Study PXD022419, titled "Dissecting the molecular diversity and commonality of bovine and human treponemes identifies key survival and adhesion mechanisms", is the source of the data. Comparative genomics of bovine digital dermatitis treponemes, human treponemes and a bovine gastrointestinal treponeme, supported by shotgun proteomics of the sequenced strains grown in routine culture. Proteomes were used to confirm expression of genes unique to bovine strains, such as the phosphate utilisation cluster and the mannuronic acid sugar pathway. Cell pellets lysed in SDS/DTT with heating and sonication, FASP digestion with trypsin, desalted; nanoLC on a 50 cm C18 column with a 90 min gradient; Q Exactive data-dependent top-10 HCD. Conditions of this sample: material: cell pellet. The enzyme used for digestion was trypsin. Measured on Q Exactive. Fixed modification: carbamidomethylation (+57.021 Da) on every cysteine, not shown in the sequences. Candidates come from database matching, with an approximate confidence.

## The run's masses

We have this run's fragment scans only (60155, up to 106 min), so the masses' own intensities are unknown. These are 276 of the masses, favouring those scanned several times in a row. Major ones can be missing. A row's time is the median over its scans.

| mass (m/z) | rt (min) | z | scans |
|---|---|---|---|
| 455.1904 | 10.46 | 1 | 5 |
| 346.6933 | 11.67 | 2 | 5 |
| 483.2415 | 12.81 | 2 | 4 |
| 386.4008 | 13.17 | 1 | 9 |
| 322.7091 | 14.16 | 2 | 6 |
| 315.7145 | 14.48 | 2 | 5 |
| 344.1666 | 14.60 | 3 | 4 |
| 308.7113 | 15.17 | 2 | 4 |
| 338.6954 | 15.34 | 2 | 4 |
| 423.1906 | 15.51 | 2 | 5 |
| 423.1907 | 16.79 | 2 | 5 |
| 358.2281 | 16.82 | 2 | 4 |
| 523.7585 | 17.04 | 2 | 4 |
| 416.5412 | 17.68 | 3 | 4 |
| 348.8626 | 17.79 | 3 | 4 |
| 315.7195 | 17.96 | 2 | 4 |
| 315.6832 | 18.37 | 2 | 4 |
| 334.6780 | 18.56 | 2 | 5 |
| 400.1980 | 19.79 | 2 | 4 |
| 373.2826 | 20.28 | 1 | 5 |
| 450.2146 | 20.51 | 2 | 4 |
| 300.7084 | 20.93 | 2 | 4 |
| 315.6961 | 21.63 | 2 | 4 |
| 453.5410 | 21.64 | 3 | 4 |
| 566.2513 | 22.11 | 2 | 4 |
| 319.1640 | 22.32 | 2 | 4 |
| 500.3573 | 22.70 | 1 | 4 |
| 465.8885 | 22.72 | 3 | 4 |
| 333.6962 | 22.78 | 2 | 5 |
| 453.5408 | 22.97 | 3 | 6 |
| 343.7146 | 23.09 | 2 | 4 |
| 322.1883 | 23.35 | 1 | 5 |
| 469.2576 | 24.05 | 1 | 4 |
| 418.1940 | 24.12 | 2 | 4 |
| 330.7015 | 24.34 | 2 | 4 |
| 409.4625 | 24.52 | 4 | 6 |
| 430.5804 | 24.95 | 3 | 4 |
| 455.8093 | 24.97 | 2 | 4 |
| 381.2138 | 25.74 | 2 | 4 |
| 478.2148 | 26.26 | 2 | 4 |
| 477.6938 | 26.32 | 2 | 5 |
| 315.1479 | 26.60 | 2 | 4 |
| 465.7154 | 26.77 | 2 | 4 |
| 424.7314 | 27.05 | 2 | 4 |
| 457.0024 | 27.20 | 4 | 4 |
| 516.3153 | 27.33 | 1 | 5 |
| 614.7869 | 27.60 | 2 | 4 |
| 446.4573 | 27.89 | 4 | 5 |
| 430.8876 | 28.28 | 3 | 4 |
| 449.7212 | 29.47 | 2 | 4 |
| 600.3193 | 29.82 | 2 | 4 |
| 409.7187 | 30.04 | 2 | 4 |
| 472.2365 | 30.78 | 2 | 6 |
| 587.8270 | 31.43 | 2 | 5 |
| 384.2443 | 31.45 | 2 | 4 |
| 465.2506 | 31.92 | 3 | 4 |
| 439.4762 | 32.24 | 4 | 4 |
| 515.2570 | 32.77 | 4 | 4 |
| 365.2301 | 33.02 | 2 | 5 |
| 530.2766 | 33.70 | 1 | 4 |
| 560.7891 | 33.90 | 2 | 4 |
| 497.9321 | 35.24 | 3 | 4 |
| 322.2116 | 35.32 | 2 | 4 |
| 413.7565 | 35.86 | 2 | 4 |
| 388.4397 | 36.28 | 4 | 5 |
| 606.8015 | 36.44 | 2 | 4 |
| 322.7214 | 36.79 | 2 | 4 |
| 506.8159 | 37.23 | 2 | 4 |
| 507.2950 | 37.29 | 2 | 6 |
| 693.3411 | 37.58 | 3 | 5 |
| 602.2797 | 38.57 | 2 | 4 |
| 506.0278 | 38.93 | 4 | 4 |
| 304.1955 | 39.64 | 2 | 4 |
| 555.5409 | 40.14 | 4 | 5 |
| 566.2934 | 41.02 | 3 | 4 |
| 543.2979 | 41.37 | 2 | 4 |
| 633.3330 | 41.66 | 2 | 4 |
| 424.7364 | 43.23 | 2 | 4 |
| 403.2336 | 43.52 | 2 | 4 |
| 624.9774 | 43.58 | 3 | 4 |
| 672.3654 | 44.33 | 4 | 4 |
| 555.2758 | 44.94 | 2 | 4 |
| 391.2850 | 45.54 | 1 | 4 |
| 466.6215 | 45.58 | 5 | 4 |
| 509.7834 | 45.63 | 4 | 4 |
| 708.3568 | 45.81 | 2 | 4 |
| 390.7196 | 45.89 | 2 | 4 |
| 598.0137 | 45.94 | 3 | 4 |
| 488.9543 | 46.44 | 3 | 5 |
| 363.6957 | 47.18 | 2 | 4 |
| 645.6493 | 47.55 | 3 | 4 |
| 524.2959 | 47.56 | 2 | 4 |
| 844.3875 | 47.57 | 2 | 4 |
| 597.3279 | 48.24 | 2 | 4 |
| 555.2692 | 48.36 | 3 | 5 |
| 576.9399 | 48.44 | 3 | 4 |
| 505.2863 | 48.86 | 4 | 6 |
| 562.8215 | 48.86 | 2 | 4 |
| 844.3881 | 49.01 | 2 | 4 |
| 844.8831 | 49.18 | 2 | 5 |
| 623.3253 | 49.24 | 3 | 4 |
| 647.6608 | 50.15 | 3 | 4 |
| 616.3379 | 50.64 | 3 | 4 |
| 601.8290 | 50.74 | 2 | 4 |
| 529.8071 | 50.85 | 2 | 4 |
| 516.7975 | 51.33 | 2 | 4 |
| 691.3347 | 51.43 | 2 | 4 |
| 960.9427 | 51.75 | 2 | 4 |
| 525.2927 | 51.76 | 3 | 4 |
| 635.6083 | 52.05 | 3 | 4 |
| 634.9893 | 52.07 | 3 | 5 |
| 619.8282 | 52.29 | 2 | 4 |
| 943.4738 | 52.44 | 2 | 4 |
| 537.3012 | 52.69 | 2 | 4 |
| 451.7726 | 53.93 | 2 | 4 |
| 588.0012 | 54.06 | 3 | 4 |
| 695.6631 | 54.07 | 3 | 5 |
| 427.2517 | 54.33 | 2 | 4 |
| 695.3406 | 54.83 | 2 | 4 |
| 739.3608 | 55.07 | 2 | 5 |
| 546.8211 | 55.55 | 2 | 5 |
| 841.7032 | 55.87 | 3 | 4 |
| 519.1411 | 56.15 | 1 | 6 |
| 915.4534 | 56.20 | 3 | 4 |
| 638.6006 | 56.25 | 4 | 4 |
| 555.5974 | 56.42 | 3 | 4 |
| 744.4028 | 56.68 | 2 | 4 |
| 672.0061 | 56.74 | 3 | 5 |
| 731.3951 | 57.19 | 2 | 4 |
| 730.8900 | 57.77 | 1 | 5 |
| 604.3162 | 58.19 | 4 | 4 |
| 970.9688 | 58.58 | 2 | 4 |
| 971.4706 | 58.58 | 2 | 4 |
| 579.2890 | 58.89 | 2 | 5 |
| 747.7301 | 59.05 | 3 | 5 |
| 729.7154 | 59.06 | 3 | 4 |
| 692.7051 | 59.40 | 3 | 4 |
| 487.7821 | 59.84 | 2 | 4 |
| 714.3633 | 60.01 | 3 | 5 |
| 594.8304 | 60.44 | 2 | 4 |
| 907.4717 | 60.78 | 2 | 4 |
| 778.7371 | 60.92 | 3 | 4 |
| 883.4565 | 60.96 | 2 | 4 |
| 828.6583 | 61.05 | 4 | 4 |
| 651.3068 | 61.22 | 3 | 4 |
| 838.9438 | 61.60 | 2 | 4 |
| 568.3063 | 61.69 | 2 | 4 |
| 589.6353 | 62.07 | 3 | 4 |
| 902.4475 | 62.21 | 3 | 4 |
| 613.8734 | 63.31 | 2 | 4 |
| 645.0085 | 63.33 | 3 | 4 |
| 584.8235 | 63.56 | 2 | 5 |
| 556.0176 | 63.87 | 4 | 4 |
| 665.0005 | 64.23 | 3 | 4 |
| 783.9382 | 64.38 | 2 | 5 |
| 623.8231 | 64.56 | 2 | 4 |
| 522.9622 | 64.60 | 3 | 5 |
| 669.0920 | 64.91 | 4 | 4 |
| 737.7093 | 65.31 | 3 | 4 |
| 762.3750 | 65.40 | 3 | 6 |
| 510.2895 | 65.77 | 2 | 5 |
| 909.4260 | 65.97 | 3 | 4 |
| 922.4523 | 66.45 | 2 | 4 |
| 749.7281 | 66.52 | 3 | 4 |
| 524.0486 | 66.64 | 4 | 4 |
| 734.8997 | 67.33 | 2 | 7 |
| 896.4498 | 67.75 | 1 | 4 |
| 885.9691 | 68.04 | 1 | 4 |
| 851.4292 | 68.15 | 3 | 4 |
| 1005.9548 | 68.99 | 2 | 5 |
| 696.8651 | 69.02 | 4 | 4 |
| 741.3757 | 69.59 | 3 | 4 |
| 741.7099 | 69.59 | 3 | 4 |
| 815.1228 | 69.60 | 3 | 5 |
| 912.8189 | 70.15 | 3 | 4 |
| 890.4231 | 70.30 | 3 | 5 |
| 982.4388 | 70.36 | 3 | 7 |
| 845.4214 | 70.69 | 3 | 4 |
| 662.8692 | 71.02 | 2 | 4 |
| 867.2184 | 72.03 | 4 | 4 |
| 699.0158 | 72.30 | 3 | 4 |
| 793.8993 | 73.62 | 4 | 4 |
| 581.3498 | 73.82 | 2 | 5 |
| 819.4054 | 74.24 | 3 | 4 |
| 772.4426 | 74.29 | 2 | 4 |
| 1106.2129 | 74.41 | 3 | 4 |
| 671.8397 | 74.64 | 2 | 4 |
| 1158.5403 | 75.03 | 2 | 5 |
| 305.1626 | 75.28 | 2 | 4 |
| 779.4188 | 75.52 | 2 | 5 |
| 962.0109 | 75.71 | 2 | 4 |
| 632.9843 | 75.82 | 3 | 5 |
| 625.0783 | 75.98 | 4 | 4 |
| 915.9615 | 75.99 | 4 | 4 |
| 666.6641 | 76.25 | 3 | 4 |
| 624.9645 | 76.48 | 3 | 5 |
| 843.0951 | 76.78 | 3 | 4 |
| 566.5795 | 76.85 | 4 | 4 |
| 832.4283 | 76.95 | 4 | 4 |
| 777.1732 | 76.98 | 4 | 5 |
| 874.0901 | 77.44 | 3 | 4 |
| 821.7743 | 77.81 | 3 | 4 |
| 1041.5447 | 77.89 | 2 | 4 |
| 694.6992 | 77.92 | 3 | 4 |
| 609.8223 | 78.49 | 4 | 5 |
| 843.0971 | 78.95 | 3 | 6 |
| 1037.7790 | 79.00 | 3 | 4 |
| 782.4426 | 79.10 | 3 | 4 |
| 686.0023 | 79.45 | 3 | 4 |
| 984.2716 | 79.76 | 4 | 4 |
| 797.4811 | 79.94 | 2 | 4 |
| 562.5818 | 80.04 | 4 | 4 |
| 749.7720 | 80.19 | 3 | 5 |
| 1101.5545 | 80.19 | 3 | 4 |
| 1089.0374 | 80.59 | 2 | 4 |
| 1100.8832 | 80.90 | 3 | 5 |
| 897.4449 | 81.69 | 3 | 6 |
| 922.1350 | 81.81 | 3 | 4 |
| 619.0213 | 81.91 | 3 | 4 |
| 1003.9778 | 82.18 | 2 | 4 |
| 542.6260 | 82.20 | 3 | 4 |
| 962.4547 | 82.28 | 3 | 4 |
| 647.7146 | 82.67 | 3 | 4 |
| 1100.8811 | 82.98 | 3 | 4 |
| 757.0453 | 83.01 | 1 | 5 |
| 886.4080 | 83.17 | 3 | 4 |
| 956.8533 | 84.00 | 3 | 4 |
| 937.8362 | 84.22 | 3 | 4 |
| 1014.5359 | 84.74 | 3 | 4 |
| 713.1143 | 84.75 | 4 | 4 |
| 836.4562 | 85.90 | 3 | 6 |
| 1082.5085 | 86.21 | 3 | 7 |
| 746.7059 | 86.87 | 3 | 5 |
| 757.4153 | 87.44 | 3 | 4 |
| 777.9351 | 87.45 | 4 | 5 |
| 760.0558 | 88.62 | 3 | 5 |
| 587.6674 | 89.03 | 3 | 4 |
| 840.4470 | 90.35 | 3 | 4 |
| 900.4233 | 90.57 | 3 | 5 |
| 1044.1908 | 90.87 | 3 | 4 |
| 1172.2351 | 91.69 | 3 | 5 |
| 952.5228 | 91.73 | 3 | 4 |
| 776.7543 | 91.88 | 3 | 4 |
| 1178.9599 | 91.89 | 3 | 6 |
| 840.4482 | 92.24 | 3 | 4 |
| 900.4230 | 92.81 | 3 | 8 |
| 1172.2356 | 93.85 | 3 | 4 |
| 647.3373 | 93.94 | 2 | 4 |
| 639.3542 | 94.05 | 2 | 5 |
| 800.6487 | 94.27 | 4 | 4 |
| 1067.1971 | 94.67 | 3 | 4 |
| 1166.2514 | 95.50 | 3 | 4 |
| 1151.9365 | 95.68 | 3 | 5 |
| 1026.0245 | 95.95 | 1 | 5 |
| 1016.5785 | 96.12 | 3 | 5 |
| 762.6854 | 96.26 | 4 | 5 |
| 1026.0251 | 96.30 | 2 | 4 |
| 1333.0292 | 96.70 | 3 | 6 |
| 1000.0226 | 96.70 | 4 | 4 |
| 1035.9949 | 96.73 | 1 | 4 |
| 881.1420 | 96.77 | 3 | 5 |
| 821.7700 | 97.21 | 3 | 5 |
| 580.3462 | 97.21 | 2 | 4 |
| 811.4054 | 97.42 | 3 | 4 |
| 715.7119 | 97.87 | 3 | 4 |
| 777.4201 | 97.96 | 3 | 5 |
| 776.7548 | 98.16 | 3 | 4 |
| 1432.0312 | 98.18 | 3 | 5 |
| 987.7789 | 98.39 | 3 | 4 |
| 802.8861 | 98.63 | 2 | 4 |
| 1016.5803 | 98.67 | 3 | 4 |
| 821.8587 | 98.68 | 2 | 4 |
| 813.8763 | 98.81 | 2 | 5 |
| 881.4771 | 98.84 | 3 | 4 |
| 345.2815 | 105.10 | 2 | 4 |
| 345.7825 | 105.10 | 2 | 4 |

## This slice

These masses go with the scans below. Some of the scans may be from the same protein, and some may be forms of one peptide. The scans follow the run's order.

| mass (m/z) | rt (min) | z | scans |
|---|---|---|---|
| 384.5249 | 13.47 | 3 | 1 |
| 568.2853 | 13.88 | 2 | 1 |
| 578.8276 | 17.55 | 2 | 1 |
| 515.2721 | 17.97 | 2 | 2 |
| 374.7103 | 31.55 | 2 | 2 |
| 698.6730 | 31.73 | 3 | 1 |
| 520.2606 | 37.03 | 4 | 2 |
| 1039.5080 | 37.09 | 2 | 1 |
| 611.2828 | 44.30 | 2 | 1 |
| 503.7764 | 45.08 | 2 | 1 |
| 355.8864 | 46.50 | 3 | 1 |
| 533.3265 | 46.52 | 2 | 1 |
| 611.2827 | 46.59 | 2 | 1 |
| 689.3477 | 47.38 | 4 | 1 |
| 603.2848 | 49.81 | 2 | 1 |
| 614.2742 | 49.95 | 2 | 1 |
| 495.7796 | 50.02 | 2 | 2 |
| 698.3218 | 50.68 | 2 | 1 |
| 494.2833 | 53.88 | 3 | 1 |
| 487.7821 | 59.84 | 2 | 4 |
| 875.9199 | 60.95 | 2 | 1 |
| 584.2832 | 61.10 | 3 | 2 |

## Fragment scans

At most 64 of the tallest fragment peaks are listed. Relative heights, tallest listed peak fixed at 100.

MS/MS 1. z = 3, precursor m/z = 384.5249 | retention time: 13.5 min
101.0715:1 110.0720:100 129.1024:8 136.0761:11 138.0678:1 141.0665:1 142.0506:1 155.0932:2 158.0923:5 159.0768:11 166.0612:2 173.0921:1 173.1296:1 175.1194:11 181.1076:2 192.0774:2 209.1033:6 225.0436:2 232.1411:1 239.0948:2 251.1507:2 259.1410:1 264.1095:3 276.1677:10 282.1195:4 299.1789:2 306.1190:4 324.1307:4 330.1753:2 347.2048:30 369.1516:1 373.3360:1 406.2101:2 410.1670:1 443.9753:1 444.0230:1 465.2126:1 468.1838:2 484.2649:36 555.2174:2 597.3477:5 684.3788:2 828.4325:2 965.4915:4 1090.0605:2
Marked peaks: no assignments
Peptide call: none found

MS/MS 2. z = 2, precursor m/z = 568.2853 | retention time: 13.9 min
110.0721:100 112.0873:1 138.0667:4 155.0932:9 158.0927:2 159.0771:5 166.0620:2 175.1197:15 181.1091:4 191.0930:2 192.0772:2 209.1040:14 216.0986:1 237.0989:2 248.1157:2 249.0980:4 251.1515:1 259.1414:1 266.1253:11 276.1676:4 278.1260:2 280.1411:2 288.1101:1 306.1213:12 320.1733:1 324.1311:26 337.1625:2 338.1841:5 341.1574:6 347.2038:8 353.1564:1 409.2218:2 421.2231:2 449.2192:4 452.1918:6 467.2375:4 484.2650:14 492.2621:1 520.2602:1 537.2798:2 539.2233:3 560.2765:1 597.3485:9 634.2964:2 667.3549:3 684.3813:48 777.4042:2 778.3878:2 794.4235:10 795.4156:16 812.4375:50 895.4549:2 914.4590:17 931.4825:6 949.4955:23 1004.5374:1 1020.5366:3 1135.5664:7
Marked peaks: [(175.1197, "y1"), (276.1676, "y2"), (347.2038, "y3"), (484.2650, "y4"), (597.3485, "y5"), (684.3813, "y6"), (812.4375, "y7"), (949.4955, "y8"), (1020.5366, "y9"), (324.1311, "b3"), (452.1918, "b4"), (539.2233, "b5"), (158.0927, "y1-17"), (259.1414, "y2-17"), (467.2375, "y4-17"), (667.3549, "y6-17"), (794.4235, "y7-18"), (795.4156, "y7-17"), (931.4825, "y8-18"), (306.1213, "b3-18"), (634.2964, "b6-18"), (159.0771, "a2"), (1135.5664, "precursor"), (181.1091, "internal-AH-28"), (209.1040, "internal-AH"), (216.0986, "internal-QS"), (251.1515, "internal-LH"), (266.1253, "internal-HQ"), (320.1733, "internal-SLH-18"), (337.1625, "internal-AHQ"), (338.1841, "internal-SLH"), (353.1564, "internal-HQS"), (409.2218, "internal-SLHA"), (110.0721, "immonium H"), (112.0873, "immonium R-17")]
Peptide call: DAHQSLHATR [99%]
From: Oxaloacetate decarboxylase alpha chain (oadA, A0A0B7GW12, Treponema phagedenis)

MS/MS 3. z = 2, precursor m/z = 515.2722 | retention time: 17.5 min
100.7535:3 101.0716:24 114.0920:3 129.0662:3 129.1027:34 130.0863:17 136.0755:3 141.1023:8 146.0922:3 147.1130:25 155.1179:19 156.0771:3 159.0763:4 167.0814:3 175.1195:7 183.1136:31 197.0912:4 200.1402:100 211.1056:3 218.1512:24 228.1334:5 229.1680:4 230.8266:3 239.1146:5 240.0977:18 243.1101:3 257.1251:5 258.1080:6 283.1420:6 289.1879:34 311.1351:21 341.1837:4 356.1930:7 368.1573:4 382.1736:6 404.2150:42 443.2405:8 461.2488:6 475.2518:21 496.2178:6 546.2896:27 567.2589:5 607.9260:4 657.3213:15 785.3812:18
Marked peaks: [(147.1130, "y1"), (218.1512, "y2"), (289.1879, "y3"), (404.2150, "y4"), (475.2518, "y5"), (546.2896, "y6"), (228.1334, "b2"), (356.1930, "b3"), (129.1027, "y1-18"), (130.0863, "y1-17"), (657.3213, "y7-17"), (785.3812, "y8-17"), (211.1056, "b2-17"), (200.1402, "a2"), (257.1251, "internal-QQ"), (258.1080, "internal-AAN[+0.9840]"), (101.0716, "immonium Q")]
Peptide call: NLQQAAN[+0.9840]AAK [98%]
From: Oxaloacetate decarboxylase alpha chain (oadA, A0A0B7GW12, Treponema phagedenis)

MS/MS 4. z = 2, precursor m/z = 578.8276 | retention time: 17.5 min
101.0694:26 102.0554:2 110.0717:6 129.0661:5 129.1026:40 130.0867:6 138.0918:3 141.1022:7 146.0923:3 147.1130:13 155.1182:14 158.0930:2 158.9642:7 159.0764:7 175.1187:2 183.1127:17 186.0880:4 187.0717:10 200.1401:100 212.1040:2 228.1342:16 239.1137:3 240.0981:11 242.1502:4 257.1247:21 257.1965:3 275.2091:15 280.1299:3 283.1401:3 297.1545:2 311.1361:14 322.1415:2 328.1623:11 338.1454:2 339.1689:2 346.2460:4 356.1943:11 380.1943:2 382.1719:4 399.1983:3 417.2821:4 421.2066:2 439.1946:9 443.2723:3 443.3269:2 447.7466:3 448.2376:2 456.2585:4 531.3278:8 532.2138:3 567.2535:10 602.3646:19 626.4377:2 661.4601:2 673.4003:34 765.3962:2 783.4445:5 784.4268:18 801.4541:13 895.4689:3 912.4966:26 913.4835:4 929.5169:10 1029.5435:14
Against scan 3, this peptide measures about 127.11 Da heavier. The peaks in common include scan 3's b2, b3 and y1. Moved by the same mass: that scan's y4 to 531.3278 (y5 here), y5 to 602.3646 (y6 here), y6 to 673.4003 (y7 here).
Marked peaks: [(147.1130, "y1"), (275.2091, "y2"), (346.2460, "y3"), (417.2821, "y4"), (531.3278, "y5"), (602.3646, "y6"), (673.4003, "y7"), (801.4541, "y8"), (929.5169, "y9"), (228.1342, "b2"), (356.1943, "b3"), (129.1026, "y1-18"), (130.0867, "y1-17"), (257.1965, "y2-18"), (784.4268, "y8-17"), (912.4966, "y9-17"), (339.1689, "b3-17"), (200.1401, "a2"), (158.0930, "internal-AN-28"), (186.0880, "internal-AN"), (242.1502, "internal-LQ"), (257.1247, "internal-QQ"), (328.1623, "internal-QQA"), (399.1983, "internal-QQAA")]
Peptide call: NLQQAANAAKK [99%]
From: Oxaloacetate decarboxylase alpha chain (oadA, A0A0B7GW12, Treponema phagedenis)

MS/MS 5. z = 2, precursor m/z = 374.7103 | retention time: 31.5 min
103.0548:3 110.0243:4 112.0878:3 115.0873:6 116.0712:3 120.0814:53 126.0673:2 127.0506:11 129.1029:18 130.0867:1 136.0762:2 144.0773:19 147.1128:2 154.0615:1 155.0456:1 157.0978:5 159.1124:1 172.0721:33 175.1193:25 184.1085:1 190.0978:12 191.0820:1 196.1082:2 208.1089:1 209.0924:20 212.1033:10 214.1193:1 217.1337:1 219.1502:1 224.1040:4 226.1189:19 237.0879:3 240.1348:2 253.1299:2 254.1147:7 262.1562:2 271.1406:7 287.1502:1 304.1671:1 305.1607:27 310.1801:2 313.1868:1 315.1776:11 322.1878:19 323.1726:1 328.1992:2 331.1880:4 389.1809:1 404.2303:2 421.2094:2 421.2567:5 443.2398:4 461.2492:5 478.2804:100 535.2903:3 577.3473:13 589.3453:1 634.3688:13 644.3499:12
Marked peaks: [(175.1193, "y1"), (322.1878, "y2"), (421.2567, "y3"), (478.2804, "y4"), (577.3473, "y5"), (634.3688, "y6"), (172.0721, "b2"), (271.1406, "b3"), (305.1607, "y2-17"), (404.2303, "y3-17"), (461.2492, "y4-17"), (154.0615, "b2-18"), (155.0456, "b2-17"), (253.1299, "b3-18"), (254.1147, "b3-17"), (144.0773, "a2"), (129.1029, "internal-GV-28"), (157.0978, "internal-GV"), (214.1193, "internal-GVG"), (304.1671, "internal-GVF"), (313.1868, "internal-GVGV"), (112.0878, "immonium R-17"), (120.0814, "immonium F")]
Peptide call: NGVGVFR [99%]
From: Oxaloacetate decarboxylase alpha chain (oadA, A0A0B7GW12, Treponema phagedenis)

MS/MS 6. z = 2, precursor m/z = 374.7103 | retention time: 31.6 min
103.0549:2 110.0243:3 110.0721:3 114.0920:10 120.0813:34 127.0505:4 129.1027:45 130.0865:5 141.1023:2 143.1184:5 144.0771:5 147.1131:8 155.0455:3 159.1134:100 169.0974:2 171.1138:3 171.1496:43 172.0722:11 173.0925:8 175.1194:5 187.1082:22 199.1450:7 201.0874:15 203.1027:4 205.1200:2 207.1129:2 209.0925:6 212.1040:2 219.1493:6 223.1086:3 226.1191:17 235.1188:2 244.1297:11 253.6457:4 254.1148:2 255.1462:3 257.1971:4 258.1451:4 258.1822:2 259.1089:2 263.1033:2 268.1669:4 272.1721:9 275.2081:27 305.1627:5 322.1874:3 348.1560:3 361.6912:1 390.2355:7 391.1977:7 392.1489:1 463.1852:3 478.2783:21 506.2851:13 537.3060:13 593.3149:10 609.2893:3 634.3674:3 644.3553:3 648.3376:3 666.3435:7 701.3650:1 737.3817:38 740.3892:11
The same precursor as scan 5 and at about the same time. Recurring here: that scan's b2, y1, y2, y4 and y6.
Marked peaks: [(175.1194, "y1"), (322.1874, "y2"), (478.2783, "y4"), (634.3674, "y6"), (172.0722, "b2"), (305.1627, "y2-17"), (155.0455, "b2-17"), (254.1148, "b3-17"), (144.0771, "a2"), (120.0813, "immonium F")]
Peptide call: NGVGVFR [99%]
From: Oxaloacetate decarboxylase alpha chain (oadA, A0A0B7GW12, Treponema phagedenis)
Likely co-fragmented peptide: VVSVAEFDKK (3+), giving y1 147.1131, b2 199.1450, y2 275.2081, y3 390.2355, y4 537.3060, y5 666.3435, y6 737.3817

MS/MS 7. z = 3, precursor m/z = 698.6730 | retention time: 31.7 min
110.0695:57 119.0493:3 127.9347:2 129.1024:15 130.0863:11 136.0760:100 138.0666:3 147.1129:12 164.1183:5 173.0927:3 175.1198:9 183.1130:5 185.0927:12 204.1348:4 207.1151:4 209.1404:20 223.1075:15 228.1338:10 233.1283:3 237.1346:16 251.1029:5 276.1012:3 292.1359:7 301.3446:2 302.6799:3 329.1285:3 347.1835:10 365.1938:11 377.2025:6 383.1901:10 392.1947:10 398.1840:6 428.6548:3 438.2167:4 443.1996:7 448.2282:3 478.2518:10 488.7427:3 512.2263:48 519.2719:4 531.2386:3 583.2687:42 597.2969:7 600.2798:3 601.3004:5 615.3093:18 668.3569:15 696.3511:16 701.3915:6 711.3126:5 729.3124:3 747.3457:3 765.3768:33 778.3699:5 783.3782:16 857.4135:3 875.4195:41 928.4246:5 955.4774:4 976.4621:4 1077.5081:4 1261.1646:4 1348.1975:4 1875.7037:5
Marked peaks: [(147.1129, "y1"), (377.2025, "y3"), (478.2518, "y4"), (615.3093, "y5"), (778.3699, "y6"), (875.4195, "y7"), (438.2167, "y7(2+)"), (976.4621, "y8"), (488.7427, "y8(2+)"), (1077.5081, "y9"), (237.1346, "b2"), (365.1938, "b3"), (512.2263, "b4"), (583.2687, "b5"), (292.1359, "b5(2+)"), (696.3511, "b6"), (783.3782, "b7"), (392.1947, "b7(2+)"), (129.1024, "y1-18"), (130.0863, "y1-17"), (597.2969, "y5-18"), (857.4135, "y7-18"), (347.1835, "b3-18"), (448.2282, "b4-64"), (765.3768, "b7-18"), (383.1901, "b7-18(2+)"), (928.4246, "b8-18"), (209.1404, "a2"), (668.3569, "a6"), (173.0927, "internal-AT"), (223.1075, "internal-SY-28"), (228.1338, "internal-VQ"), (251.1029, "internal-SY"), (276.1012, "internal-QM[+15.9949]"), (398.1840, "internal-PYH"), (600.2798, "internal-PYHTT"), (110.0695, "immonium H"), (136.0760, "immonium Y")]
Peptide call: HVQM[+15.9949]AISYATTPYHTTEK [99%]
From: Oxaloacetate decarboxylase alpha chain (oadA, A0A0B7GW12, Treponema phagedenis)

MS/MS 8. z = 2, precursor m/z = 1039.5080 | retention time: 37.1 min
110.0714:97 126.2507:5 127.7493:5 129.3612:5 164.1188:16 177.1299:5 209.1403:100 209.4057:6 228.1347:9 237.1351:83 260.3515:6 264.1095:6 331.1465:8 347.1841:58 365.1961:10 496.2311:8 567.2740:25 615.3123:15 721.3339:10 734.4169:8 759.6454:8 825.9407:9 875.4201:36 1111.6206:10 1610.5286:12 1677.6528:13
Relative to scan 7, this peptide measures about 16.00 Da lighter. The peaks in common include that scan's b2, b3, y5 and y7. Moved by the same mass: scan 7's b4 to 496.2311, b5 to 567.2740.
Marked peaks: [(615.3123, "y5"), (875.4201, "y7"), (237.1351, "b2"), (365.1961, "b3"), (496.2311, "b4"), (567.2740, "b5"), (347.1841, "b3-18"), (209.1403, "a2"), (228.1347, "internal-VQ"), (331.1465, "internal-QMA"), (110.0714, "immonium H")]
Peptide call: HVQMAISYATTPYHTTEK [90%]
From: Oxaloacetate decarboxylase alpha chain (oadA, A0A0B7GW12, Treponema phagedenis)

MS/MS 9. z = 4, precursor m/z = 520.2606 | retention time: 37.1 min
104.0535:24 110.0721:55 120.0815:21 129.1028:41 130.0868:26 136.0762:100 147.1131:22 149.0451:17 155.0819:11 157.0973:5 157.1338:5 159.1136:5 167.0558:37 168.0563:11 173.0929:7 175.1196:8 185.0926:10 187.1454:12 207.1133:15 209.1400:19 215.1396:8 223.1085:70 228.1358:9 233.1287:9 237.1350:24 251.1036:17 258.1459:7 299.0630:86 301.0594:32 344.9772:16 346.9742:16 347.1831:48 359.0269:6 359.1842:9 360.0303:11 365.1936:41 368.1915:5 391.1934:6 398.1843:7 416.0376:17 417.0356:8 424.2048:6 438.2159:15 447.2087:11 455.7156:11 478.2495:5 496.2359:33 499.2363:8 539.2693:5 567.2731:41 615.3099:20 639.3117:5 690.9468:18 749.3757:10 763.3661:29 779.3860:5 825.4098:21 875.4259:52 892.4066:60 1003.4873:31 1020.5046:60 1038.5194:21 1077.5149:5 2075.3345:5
Same neutral mass as scan 8, in a different charge state and at about the same time. Recurring here: scan 8's b2, b3, b4, b5, y5 and y7.
Marked peaks: [(147.1131, "y1"), (478.2495, "y4"), (615.3099, "y5"), (875.4259, "y7"), (438.2159, "y7(2+)"), (1077.5149, "y9"), (539.2693, "y9(2+)"), (237.1350, "b2"), (365.1936, "b3"), (496.2359, "b4"), (567.2731, "b5"), (129.1028, "y1-18"), (130.0868, "y1-17"), (258.1459, "y2-18"), (347.1831, "b3-18"), (749.3757, "b7-18"), (209.1400, "a2"), (155.0819, "internal-AT-18"), (173.0929, "internal-AT"), (223.1085, "internal-SY-28"), (228.1358, "internal-VQ"), (251.1036, "internal-SY"), (398.1843, "internal-PYH"), (104.0535, "immonium M"), (110.0721, "immonium H"), (136.0762, "immonium Y")]
Peptide call: HVQMAISYATTPYHTTEK [90%]
From: Oxaloacetate decarboxylase alpha chain (oadA, A0A0B7GW12, Treponema phagedenis)

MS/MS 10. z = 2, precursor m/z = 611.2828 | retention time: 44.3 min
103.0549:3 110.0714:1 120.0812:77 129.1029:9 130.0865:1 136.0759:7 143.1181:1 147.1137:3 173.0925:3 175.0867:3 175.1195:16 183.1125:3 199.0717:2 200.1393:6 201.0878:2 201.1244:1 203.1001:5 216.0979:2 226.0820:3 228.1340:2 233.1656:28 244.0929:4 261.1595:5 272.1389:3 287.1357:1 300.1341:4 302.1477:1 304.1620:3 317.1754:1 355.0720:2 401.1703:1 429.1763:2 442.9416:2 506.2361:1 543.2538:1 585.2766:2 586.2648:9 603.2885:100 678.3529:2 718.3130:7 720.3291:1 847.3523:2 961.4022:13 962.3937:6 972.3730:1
Marked peaks: [(175.1195, "y1"), (304.1620, "y2"), (506.2361, "y3"), (603.2885, "y4"), (302.1477, "y4(2+)"), (718.3130, "y5"), (847.3523, "y6"), (961.4022, "y7"), (261.1595, "b2"), (287.1357, "y2-17"), (585.2766, "y4-18"), (586.2648, "y4-17"), (233.1656, "a2"), (200.1393, "internal-LN-28"), (216.0979, "internal-NE-28"), (226.0820, "internal-NE-18"), (228.1340, "internal-LN"), (244.0929, "internal-NE"), (272.1389, "internal-PW[+15.9949]-28"), (300.1341, "internal-PW[+15.9949]"), (429.1763, "internal-PW[+15.9949]E"), (120.0812, "immonium F")]
Peptide call: FLNEDPW[+15.9949]ER [75%] or other [25%]
From: Oxaloacetate decarboxylase alpha chain (oadA, A0A0B7GW12, Treponema phagedenis), if the peptide is right

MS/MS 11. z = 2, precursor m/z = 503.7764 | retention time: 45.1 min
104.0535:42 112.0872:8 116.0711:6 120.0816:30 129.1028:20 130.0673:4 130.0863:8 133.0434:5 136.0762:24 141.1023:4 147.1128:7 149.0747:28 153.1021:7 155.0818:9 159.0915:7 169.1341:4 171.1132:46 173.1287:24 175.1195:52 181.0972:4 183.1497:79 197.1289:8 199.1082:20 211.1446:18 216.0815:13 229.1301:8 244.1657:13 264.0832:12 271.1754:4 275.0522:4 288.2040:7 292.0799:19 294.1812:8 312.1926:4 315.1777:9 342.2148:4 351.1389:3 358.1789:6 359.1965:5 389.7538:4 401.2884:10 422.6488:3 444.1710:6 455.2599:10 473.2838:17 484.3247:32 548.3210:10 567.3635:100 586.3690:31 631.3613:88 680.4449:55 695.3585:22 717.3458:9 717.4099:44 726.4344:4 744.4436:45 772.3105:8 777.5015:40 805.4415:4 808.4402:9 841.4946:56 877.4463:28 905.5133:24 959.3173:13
Marked peaks: [(175.1195, "y1"), (288.2040, "y2"), (401.2884, "y3"), (548.3210, "y4"), (695.3585, "y5"), (808.4402, "y6"), (199.1082, "b2"), (312.1926, "b3"), (271.1754, "y2-17"), (484.3247, "y4-64"), (631.3613, "y5-64"), (744.4436, "y6-64"), (841.4946, "y7-64"), (181.0972, "b2-18"), (294.1812, "b3-18"), (171.1132, "a2"), (104.0535, "immonium M"), (112.0872, "immonium R-17")]
Peptide call: TPIM[+15.9949]M[+15.9949]LLR [99%]
From: Oxaloacetate decarboxylase alpha chain (oadA, A0A0B7GW12, Treponema phagedenis)
Likely co-fragmented peptide: MCMLNIAR (2+), giving b2 292.0799, y4 473.2838, y5 586.3690, y6 717.4099, y7 877.4463

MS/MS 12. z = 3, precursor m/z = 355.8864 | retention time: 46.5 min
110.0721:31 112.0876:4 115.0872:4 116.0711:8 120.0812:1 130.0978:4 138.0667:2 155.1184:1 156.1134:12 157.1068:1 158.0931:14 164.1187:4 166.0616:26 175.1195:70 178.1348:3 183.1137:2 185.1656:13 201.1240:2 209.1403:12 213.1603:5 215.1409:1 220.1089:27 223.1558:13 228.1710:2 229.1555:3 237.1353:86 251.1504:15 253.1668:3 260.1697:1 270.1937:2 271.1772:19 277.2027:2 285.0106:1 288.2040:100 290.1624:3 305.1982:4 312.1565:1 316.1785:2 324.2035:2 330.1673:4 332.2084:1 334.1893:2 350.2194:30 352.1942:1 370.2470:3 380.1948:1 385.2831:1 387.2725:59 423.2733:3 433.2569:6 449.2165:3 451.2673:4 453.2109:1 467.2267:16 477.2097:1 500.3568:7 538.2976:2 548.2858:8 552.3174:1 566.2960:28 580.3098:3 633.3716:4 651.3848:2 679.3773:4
Marked peaks: [(175.1195, "y1"), (288.2040, "y2"), (387.2725, "y3"), (500.3568, "y4"), (237.1353, "b2"), (350.2194, "b3"), (451.2673, "b4"), (566.2960, "b5"), (679.3773, "b6"), (158.0931, "y1-17"), (270.1937, "y2-18"), (271.1772, "y2-17"), (370.2470, "y3-17"), (332.2084, "b3-18"), (433.2569, "b4-18"), (548.2858, "b5-18"), (209.1403, "a2"), (423.2733, "a4"), (538.2976, "a5"), (651.3848, "a6"), (185.1656, "internal-LV-28"), (213.1603, "internal-LV"), (215.1409, "internal-IT"), (223.1558, "internal-HI-28"), (251.1504, "internal-HI"), (312.1565, "internal-ITD-18"), (330.1673, "internal-ITD"), (467.2267, "internal-HITD"), (110.0721, "immonium H"), (112.0876, "immonium R-17")]
Peptide call: VHITDLVLR [99%]
From: Oxaloacetate decarboxylase alpha chain (oadA, A0A0B7GW12, Treponema phagedenis)

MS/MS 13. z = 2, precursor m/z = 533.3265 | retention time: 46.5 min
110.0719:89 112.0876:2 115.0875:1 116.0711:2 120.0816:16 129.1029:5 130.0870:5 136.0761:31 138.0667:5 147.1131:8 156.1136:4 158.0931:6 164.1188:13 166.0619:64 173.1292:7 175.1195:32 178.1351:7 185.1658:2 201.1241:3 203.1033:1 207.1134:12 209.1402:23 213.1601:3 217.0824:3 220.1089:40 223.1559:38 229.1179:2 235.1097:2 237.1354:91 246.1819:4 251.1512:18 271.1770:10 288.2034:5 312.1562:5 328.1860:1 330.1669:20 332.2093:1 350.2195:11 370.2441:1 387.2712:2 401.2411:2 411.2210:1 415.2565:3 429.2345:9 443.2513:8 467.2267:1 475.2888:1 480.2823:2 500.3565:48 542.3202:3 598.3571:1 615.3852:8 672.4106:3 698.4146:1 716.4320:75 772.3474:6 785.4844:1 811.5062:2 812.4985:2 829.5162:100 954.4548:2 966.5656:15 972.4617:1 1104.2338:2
The same neutral mass as scan 12, at another charge and at about the same time. Recurring here: that scan's b2, b3, y1, y2, y3 and y4.
Marked peaks: [(175.1195, "y1"), (288.2034, "y2"), (387.2712, "y3"), (500.3565, "y4"), (615.3852, "y5"), (716.4320, "y6"), (829.5162, "y7"), (237.1354, "b2"), (350.2195, "b3"), (158.0931, "y1-17"), (271.1770, "y2-17"), (370.2441, "y3-17"), (598.3571, "y5-17"), (698.4146, "y6-18"), (811.5062, "y7-18"), (332.2093, "b3-18"), (209.1402, "a2"), (185.1658, "internal-LV-28"), (201.1241, "internal-DL-28"), (213.1601, "internal-LV"), (217.0824, "internal-TD"), (223.1559, "internal-HI-28"), (229.1179, "internal-DL"), (251.1512, "internal-HI"), (312.1562, "internal-ITD-18"), (328.1860, "internal-DLV"), (330.1669, "internal-ITD"), (429.2345, "internal-TDLV"), (443.2513, "internal-ITDL"), (467.2267, "internal-HITD"), (110.0719, "immonium H"), (112.0876, "immonium R-17")]
Peptide call: VHITDLVLR [99%]
From: Oxaloacetate decarboxylase alpha chain (oadA, A0A0B7GW12, Treponema phagedenis)

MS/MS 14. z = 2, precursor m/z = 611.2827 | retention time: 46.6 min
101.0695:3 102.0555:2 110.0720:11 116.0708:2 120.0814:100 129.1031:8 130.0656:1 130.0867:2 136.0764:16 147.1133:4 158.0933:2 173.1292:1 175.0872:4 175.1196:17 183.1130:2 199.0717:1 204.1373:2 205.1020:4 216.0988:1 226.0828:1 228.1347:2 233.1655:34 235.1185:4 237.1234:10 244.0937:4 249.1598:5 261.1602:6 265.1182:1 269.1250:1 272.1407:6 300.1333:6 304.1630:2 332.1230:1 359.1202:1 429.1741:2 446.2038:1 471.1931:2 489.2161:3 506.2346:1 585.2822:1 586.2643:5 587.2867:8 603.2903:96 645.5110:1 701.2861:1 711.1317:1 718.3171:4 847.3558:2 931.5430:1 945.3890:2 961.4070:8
Marked peaks: [(175.1196, "y1"), (304.1630, "y2"), (506.2346, "y3"), (603.2903, "y4"), (718.3171, "y5"), (847.3558, "y6"), (961.4070, "y7"), (261.1602, "b2"), (158.0933, "y1-17"), (489.2161, "y3-17"), (585.2822, "y4-18"), (586.2643, "y4-17"), (701.2861, "y5-17"), (233.1655, "a2"), (216.0988, "internal-NE-28"), (226.0828, "internal-NE-18"), (228.1347, "internal-LN"), (244.0937, "internal-NE"), (272.1407, "internal-PW[+15.9949]-28"), (300.1333, "internal-PW[+15.9949]"), (332.1230, "internal-W[+15.9949]E"), (359.1202, "internal-NED"), (102.0555, "immonium E"), (120.0814, "immonium F")]
Peptide call: FLNEDPW[+15.9949]ER [75%] or other [25%]
From: Oxaloacetate decarboxylase alpha chain (oadA, A0A0B7GW12, Treponema phagedenis), if the peptide is right

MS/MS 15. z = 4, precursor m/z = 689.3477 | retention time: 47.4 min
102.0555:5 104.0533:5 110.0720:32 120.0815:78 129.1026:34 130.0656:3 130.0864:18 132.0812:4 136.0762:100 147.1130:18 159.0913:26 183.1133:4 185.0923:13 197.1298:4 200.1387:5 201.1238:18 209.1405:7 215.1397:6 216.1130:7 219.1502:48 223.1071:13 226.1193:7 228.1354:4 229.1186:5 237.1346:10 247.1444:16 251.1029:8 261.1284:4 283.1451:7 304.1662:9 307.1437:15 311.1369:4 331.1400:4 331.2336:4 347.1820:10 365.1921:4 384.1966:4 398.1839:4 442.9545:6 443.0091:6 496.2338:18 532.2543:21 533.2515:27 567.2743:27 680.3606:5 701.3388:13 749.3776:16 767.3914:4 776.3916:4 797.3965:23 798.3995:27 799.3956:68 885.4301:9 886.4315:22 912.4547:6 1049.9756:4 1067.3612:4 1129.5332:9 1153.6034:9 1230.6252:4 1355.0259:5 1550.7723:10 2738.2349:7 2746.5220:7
Marked peaks: [(147.1130, "y1"), (331.2336, "y3"), (1153.6034, "y10"), (1550.7723, "y13"), (912.4547, "y16(2+)"), (237.1346, "b2"), (365.1921, "b3"), (496.2338, "b4"), (567.2743, "b5"), (680.3606, "b6"), (767.3914, "b7"), (384.1966, "b7(2+)"), (129.1026, "y1-18"), (130.0864, "y1-17"), (200.1387, "y2-18"), (201.1238, "y2-17"), (347.1820, "b3-18"), (749.3776, "b7-18"), (209.1405, "a2"), (398.1839, "internal-PYH"), (102.0555, "immonium E"), (104.0533, "immonium M"), (110.0720, "immonium H"), (136.0762, "immonium Y")]
Peptide call: HVQMAISYATTPYHTTEKYAELAK at M+1 [90%]
From: Oxaloacetate decarboxylase alpha chain (oadA, A0A0B7GW12, Treponema phagedenis)

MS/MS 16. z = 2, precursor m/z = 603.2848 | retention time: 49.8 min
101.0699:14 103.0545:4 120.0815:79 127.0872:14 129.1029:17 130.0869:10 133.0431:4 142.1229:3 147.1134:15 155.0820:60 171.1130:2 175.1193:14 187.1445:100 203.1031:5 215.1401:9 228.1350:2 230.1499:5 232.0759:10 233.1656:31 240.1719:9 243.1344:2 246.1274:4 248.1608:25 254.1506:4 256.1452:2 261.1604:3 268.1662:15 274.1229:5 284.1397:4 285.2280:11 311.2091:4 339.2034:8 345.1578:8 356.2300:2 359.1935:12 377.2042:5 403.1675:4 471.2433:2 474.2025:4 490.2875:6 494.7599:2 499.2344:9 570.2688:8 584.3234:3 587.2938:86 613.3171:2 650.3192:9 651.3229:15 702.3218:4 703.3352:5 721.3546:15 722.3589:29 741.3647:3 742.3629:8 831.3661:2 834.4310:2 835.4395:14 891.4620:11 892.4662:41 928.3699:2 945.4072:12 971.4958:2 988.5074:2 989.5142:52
Marked peaks: [(175.1193, "y1"), (587.2938, "y4"), (702.3218, "y5"), (831.3661, "y6"), (945.4072, "y7"), (261.1604, "b2"), (570.2688, "y4-17"), (233.1656, "a2"), (120.0815, "immonium F")]
Peptide call: FLNEDPWER [99%]
From: Oxaloacetate decarboxylase alpha chain (oadA, A0A0B7GW12, Treponema phagedenis)
Likely co-fragmented peptide: TLPGIACLETK (2+), giving y1 147.1134, b2 215.1401, y2 248.1608, y3 377.2042, y4 490.2875, y5 650.3192, y6 721.3546, y8 891.4620

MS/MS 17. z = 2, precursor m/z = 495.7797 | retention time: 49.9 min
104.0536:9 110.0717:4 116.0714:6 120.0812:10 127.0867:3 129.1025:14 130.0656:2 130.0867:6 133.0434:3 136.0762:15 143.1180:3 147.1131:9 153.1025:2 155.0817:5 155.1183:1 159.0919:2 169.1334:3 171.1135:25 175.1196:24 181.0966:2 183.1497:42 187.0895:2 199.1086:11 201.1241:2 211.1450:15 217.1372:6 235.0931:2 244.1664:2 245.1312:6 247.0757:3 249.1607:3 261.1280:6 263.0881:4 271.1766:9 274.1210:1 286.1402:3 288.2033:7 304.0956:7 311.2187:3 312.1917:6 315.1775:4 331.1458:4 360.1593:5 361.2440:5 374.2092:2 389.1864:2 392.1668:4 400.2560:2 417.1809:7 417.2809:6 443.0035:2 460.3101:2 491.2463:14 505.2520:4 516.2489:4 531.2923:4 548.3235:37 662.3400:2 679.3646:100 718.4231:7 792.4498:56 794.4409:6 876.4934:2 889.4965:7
Against scan 11, the neutral mass is about 15.99 Da lighter. Recurring here: scan 11's b2, b3, y1, y2 and y4. Moved by the same mass: that scan's y5 to 679.3646, y6 to 792.4498.
Marked peaks: [(175.1196, "y1"), (288.2033, "y2"), (548.3235, "y4"), (679.3646, "y5"), (792.4498, "y6"), (889.4965, "y7"), (199.1086, "b2"), (312.1917, "b3"), (271.1766, "y2-17"), (531.2923, "y4-17"), (662.3400, "y5-17"), (181.0966, "b2-18"), (171.1135, "a2"), (183.1497, "internal-PI-28"), (211.1450, "internal-PI"), (217.1372, "internal-IM-28"), (245.1312, "internal-IM"), (261.1280, "internal-M[+15.9949]L"), (374.2092, "internal-M[+15.9949]LL"), (392.1668, "internal-IMM[+15.9949]"), (505.2520, "internal-IMM[+15.9949]L"), (104.0536, "immonium M")]
Peptide call: TPIMM[+15.9949]LLR [99%]
From: Oxaloacetate decarboxylase alpha chain (oadA, A0A0B7GW12, Treponema phagedenis)

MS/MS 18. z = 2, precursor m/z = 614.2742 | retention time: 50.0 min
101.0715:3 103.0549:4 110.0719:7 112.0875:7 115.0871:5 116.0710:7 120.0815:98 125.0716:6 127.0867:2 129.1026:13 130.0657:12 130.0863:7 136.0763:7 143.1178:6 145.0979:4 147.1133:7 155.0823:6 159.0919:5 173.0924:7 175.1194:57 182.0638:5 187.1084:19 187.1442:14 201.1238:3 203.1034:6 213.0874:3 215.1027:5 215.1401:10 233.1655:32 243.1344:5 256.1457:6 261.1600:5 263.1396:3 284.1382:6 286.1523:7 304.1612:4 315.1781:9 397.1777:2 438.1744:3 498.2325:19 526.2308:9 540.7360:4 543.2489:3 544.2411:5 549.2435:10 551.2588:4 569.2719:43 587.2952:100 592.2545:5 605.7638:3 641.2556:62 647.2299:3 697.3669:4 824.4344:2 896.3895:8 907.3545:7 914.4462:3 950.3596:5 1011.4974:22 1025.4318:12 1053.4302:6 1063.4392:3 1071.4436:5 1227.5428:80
Relative to scan 16, the neutral mass is about 21.98 Da heavier. Shared peaks include that scan's b2, y1 and y4.
Marked peaks: [(175.1194, "y1"), (304.1612, "y2"), (587.2952, "y4"), (540.7360, "y8(2+)"), (261.1600, "b2"), (526.2308, "b4"), (641.2556, "b5"), (1053.4302, "b8"), (286.1523, "y2-18"), (950.3596, "y7-17"), (1063.4392, "y8-17"), (907.3545, "b7-17"), (233.1655, "a2"), (498.2325, "a4"), (1025.4318, "a8"), (605.7638, "precursor-17(2+)"), (1227.5428, "precursor"), (213.0874, "internal-DP"), (256.1457, "internal-PW-28"), (284.1382, "internal-PW"), (112.0875, "immonium R-17"), (120.0815, "immonium F"), (159.0919, "immonium W")]
Peptide call: FLNEDPWER plus a sodium ion in place of a proton (+21.982 Da), site not determined [90%]
From: Oxaloacetate decarboxylase alpha chain (oadA, A0A0B7GW12, Treponema phagedenis)

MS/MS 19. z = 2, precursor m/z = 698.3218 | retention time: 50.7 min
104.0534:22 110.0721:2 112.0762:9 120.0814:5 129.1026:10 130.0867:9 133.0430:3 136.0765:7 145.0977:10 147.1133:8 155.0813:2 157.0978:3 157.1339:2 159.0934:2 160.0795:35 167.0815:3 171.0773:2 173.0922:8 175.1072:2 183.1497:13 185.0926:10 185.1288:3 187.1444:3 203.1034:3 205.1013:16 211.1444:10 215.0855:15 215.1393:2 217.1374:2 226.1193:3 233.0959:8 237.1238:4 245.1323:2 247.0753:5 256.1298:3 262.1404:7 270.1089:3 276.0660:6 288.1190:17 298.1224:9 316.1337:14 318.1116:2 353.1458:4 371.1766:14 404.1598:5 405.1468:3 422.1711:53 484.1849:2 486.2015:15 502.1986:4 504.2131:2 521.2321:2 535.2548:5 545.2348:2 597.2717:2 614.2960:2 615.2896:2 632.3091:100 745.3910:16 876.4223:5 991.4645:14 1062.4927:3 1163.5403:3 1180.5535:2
Marked peaks: [(147.1133, "y1"), (262.1404, "y2"), (422.1711, "y3"), (535.2548, "y4"), (632.3091, "y5"), (745.3910, "y6"), (991.4645, "y8"), (1062.4927, "y9"), (1163.5403, "y10"), (233.0959, "b2"), (129.1026, "y1-18"), (130.0867, "y1-17"), (404.1598, "y3-18"), (405.1468, "y3-17"), (614.2960, "y5-18"), (215.0855, "b2-18"), (316.1337, "b3-18"), (502.1986, "b5-18"), (205.1013, "a2"), (145.0977, "internal-TA-28"), (155.0813, "internal-TA-18"), (173.0922, "internal-TA"), (175.1072, "internal-TT-28"), (183.1497, "internal-LP-28"), (185.0926, "internal-TT-18"), (203.1034, "internal-TT"), (211.1444, "internal-LP"), (217.1374, "internal-ML-28"), (245.1323, "internal-ML"), (247.0753, "internal-DM"), (270.1089, "internal-TAD-18"), (276.0660, "internal-CD"), (288.1190, "internal-TAD"), (318.1116, "internal-ADM"), (371.1766, "internal-PIC"), (486.2015, "internal-PICD"), (104.0534, "immonium M"), (133.0430, "immonium C(cam)")]
Peptide call: MTTADMLPICDK [99%]
From: Oxaloacetate decarboxylase alpha chain (oadA, A0A0B7GW12, Treponema phagedenis)

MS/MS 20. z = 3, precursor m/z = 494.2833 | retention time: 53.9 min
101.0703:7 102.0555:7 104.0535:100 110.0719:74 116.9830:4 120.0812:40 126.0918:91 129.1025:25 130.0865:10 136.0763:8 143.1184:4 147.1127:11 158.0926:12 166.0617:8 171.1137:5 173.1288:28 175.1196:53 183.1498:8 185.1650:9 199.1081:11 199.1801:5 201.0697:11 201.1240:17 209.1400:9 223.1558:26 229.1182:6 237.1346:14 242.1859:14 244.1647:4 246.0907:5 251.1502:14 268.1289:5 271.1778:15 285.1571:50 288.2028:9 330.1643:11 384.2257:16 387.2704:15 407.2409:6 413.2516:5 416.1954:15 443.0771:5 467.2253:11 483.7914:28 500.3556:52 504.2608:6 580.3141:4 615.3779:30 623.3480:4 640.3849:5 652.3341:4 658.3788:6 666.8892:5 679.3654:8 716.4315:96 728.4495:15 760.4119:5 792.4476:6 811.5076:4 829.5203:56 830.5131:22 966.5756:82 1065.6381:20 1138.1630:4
Relative to scan 13, this peptide measures about 415.19 Da heavier. Shared peaks include scan 13's y1, y2, y3, y4, y5, y6 and y7. Shifted by that mass: that scan's b2 to 652.3341 (b5 here).
Marked peaks: [(175.1196, "y1"), (288.2028, "y2"), (387.2704, "y3"), (500.3556, "y4"), (615.3779, "y5"), (716.4315, "y6"), (829.5203, "y7"), (966.5756, "y8"), (483.7914, "y8(2+)"), (1065.6381, "y9"), (416.1954, "b3"), (652.3341, "b5"), (158.0926, "y1-17"), (271.1778, "y2-17"), (811.5076, "y7-18"), (201.1240, "internal-DL-28"), (209.1400, "internal-VH-28"), (223.1558, "internal-HI-28"), (229.1182, "internal-DL"), (237.1346, "internal-VH"), (251.1502, "internal-HI"), (330.1643, "internal-ITD"), (467.2253, "internal-HITD"), (104.0535, "immonium M"), (110.0719, "immonium H")]
Peptide call: [+42.0106]-MNKVHITDLVLR [80%] or MNK[+42.0106]VHITDLVLR [15%]
From: Oxaloacetate decarboxylase alpha chain (oadA, A0A0B7GW12, Treponema phagedenis)

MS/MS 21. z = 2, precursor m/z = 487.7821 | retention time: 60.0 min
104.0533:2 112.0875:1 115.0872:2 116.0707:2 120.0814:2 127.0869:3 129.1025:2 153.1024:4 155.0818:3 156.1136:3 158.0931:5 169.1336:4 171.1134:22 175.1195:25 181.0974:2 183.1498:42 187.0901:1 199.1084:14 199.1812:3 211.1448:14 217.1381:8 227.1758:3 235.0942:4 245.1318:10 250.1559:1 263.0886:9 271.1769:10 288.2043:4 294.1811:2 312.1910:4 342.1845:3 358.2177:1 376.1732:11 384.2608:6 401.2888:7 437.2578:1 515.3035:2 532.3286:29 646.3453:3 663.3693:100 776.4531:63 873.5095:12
Against scan 17, the neutral mass is about 16.00 Da lighter. The peaks in common include that scan's b2, b3, y1 and y2. Shifted by that mass: that scan's y4 to 532.3286, y5 to 663.3693, y6 to 776.4531, y7 to 873.5095.
Marked peaks: [(175.1195, "y1"), (288.2043, "y2"), (401.2888, "y3"), (532.3286, "y4"), (663.3693, "y5"), (776.4531, "y6"), (873.5095, "y7"), (437.2578, "y7(2+)"), (199.1084, "b2"), (312.1910, "b3"), (158.0931, "y1-17"), (271.1769, "y2-17"), (384.2608, "y3-17"), (515.3035, "y4-17"), (646.3453, "y5-17"), (181.0974, "b2-18"), (294.1811, "b3-18"), (171.1134, "a2"), (183.1498, "internal-PI-28"), (199.1812, "internal-LL-28"), (211.1448, "internal-PI"), (217.1381, "internal-IM-28"), (227.1758, "internal-LL"), (235.0942, "internal-MM-28"), (245.1318, "internal-IM"), (263.0886, "internal-MM"), (342.1845, "internal-PIM"), (358.2177, "internal-MLL"), (376.1732, "internal-IMM"), (104.0533, "immonium M"), (112.0875, "immonium R-17")]
Peptide call: TPIMMLLR [99%]
From: Oxaloacetate decarboxylase alpha chain (oadA, A0A0B7GW12, Treponema phagedenis)

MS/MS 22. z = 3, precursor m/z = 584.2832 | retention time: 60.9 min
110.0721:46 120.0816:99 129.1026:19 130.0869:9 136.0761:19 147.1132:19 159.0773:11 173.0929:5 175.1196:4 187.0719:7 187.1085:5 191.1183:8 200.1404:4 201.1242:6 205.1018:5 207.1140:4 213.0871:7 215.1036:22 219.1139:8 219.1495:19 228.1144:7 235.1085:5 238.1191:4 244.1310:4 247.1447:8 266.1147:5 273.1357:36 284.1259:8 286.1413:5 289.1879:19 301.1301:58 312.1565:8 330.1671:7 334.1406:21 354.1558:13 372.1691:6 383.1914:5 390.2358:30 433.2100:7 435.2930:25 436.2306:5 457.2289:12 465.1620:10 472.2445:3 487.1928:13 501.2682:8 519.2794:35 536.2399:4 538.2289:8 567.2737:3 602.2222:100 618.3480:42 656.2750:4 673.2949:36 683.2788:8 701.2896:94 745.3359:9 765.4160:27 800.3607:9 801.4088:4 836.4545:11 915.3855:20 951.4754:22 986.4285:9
Marked peaks: [(147.1132, "y1"), (289.1879, "y3"), (390.2358, "y4"), (519.2794, "y5"), (618.3480, "y6"), (765.4160, "y7"), (836.4545, "y8"), (951.4754, "y9"), (301.1301, "b2"), (372.1691, "b3"), (487.1928, "b4"), (602.2222, "b5"), (701.2896, "b6"), (800.3607, "b7"), (915.3855, "b8"), (986.4285, "b9"), (129.1026, "y1-18"), (130.0869, "y1-17"), (200.1404, "y2-18"), (201.1242, "y2-17"), (187.1085, "y4-17(2+)"), (501.2682, "y5-18"), (354.1558, "b3-18"), (683.2788, "b6-18"), (273.1357, "a2"), (673.2949, "a6"), (159.0773, "internal-AD-28"), (173.0929, "internal-TA"), (187.0719, "internal-AD"), (191.1183, "internal-AF-28"), (207.1140, "internal-YA-28"), (215.1036, "internal-DV"), (219.1139, "internal-AF"), (219.1495, "internal-FV-28"), (235.1085, "internal-YA"), (244.1310, "internal-TAA"), (247.1447, "internal-FV"), (286.1413, "internal-VDA"), (312.1565, "internal-VET-18"), (330.1671, "internal-VET"), (334.1406, "internal-DAF"), (433.2100, "internal-VDAF"), (465.1620, "internal-YADD"), (110.0721, "immonium H"), (120.0816, "immonium F"), (136.0761, "immonium Y")]
Peptide call: HYADDVVDAFVETAAK [99%]
From: Oxaloacetate decarboxylase alpha chain (oadA, A0A0B7GW12, Treponema phagedenis)

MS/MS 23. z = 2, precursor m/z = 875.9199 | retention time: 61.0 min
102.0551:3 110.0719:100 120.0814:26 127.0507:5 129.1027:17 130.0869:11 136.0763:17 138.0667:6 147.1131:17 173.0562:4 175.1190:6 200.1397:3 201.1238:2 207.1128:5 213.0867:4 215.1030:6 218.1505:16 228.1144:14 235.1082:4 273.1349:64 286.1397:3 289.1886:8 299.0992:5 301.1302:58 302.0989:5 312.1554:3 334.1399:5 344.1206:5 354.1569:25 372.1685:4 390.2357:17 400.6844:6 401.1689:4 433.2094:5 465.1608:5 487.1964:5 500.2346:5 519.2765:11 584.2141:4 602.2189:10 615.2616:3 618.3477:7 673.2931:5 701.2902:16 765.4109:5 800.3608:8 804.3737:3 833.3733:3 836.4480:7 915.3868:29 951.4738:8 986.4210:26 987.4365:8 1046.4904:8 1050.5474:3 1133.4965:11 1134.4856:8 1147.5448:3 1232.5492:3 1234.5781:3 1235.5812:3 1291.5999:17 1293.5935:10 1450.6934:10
The same neutral mass as scan 22, at another charge and at about the same time. Shared peaks include that scan's y1, y3, y4, y5, y6, y7, y8 and y9.
Marked peaks: [(147.1131, "y1"), (218.1505, "y2"), (289.1886, "y3"), (390.2357, "y4"), (519.2765, "y5"), (618.3477, "y6"), (765.4109, "y7"), (836.4480, "y8"), (951.4738, "y9"), (1050.5474, "y10"), (1450.6934, "y14"), (301.1302, "b2"), (372.1685, "b3"), (487.1964, "b4"), (602.2189, "b5"), (701.2902, "b6"), (800.3608, "b7"), (915.3868, "b8"), (986.4210, "b9"), (1133.4965, "b10"), (1232.5492, "b11"), (129.1027, "y1-18"), (130.0869, "y1-17"), (200.1397, "y2-18"), (201.1238, "y2-17"), (354.1569, "b3-18"), (584.2141, "b5-18"), (273.1349, "a2"), (673.2931, "a6"), (207.1128, "internal-YA-28"), (215.1030, "internal-DV"), (235.1082, "internal-YA"), (286.1397, "internal-VDA"), (302.0989, "internal-ADD"), (334.1399, "internal-DAF"), (401.1689, "internal-ADDV"), (433.2094, "internal-VDAF"), (465.1608, "internal-YADD"), (102.0551, "immonium E"), (110.0719, "immonium H"), (120.0814, "immonium F"), (136.0763, "immonium Y")]
Peptide call: HYADDVVDAFVETAAK [99%]
From: Oxaloacetate decarboxylase alpha chain (oadA, A0A0B7GW12, Treponema phagedenis)

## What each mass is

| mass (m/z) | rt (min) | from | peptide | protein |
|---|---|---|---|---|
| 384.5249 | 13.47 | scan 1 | not assigned | - |
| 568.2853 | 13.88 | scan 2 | DAHQSLHATR | oadA |
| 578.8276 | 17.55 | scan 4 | NLQQAANAAKK | oadA |
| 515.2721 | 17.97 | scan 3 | NLQQAAN[+0.9840]AAK | oadA |
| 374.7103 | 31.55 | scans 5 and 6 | NGVGVFR | oadA |
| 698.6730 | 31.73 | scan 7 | HVQM[+15.9949]AISYATTPYHTTEK | oadA |
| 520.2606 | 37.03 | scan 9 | HVQMAISYATTPYHTTEK | oadA |
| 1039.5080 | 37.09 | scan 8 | HVQMAISYATTPYHTTEK | oadA |
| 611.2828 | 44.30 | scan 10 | FLNEDPW[+15.9949]ER (uncertain) | oadA, if the peptide is right |
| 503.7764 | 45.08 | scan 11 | TPIM[+15.9949]M[+15.9949]LLR | oadA |
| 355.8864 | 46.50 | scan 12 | VHITDLVLR | oadA |
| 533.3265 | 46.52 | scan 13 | VHITDLVLR | oadA |
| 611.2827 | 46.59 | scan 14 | FLNEDPW[+15.9949]ER (uncertain) | oadA, if the peptide is right |
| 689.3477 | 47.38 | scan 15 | HVQMAISYATTPYHTTEKYAELAK at M+1 | oadA |
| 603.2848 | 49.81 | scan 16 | FLNEDPWER | oadA |
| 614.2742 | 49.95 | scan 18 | FLNEDPWER plus a sodium ion in place of a proton (+21.982 Da), site not determined | oadA |
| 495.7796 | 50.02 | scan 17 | TPIMM[+15.9949]LLR | oadA |
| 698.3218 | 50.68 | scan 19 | MTTADMLPICDK | oadA |
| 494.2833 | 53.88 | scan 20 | [+42.0106]-MNKVHITDLVLR (site uncertain) | oadA |
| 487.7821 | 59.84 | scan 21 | TPIMMLLR | oadA |
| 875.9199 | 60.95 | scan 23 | HYADDVVDAFVETAAK | oadA |
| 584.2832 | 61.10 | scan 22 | HYADDVVDAFVETAAK | oadA |

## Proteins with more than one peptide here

- Scans 2, 3, 4, 5, 6, 7, 8, 9, 11, 12, 13, 15, 16, 17, 18, 19, 20, 21, 22 and 23: 12 peptides of Oxaloacetate decarboxylase alpha chain (oadA, A0A0B7GW12, Treponema phagedenis). These scans cover residues 1-34, 57-65, 76-83, 92-114, 124-134 and 138-161 of its 599 residues. Scans 10 and 14 may belong here too.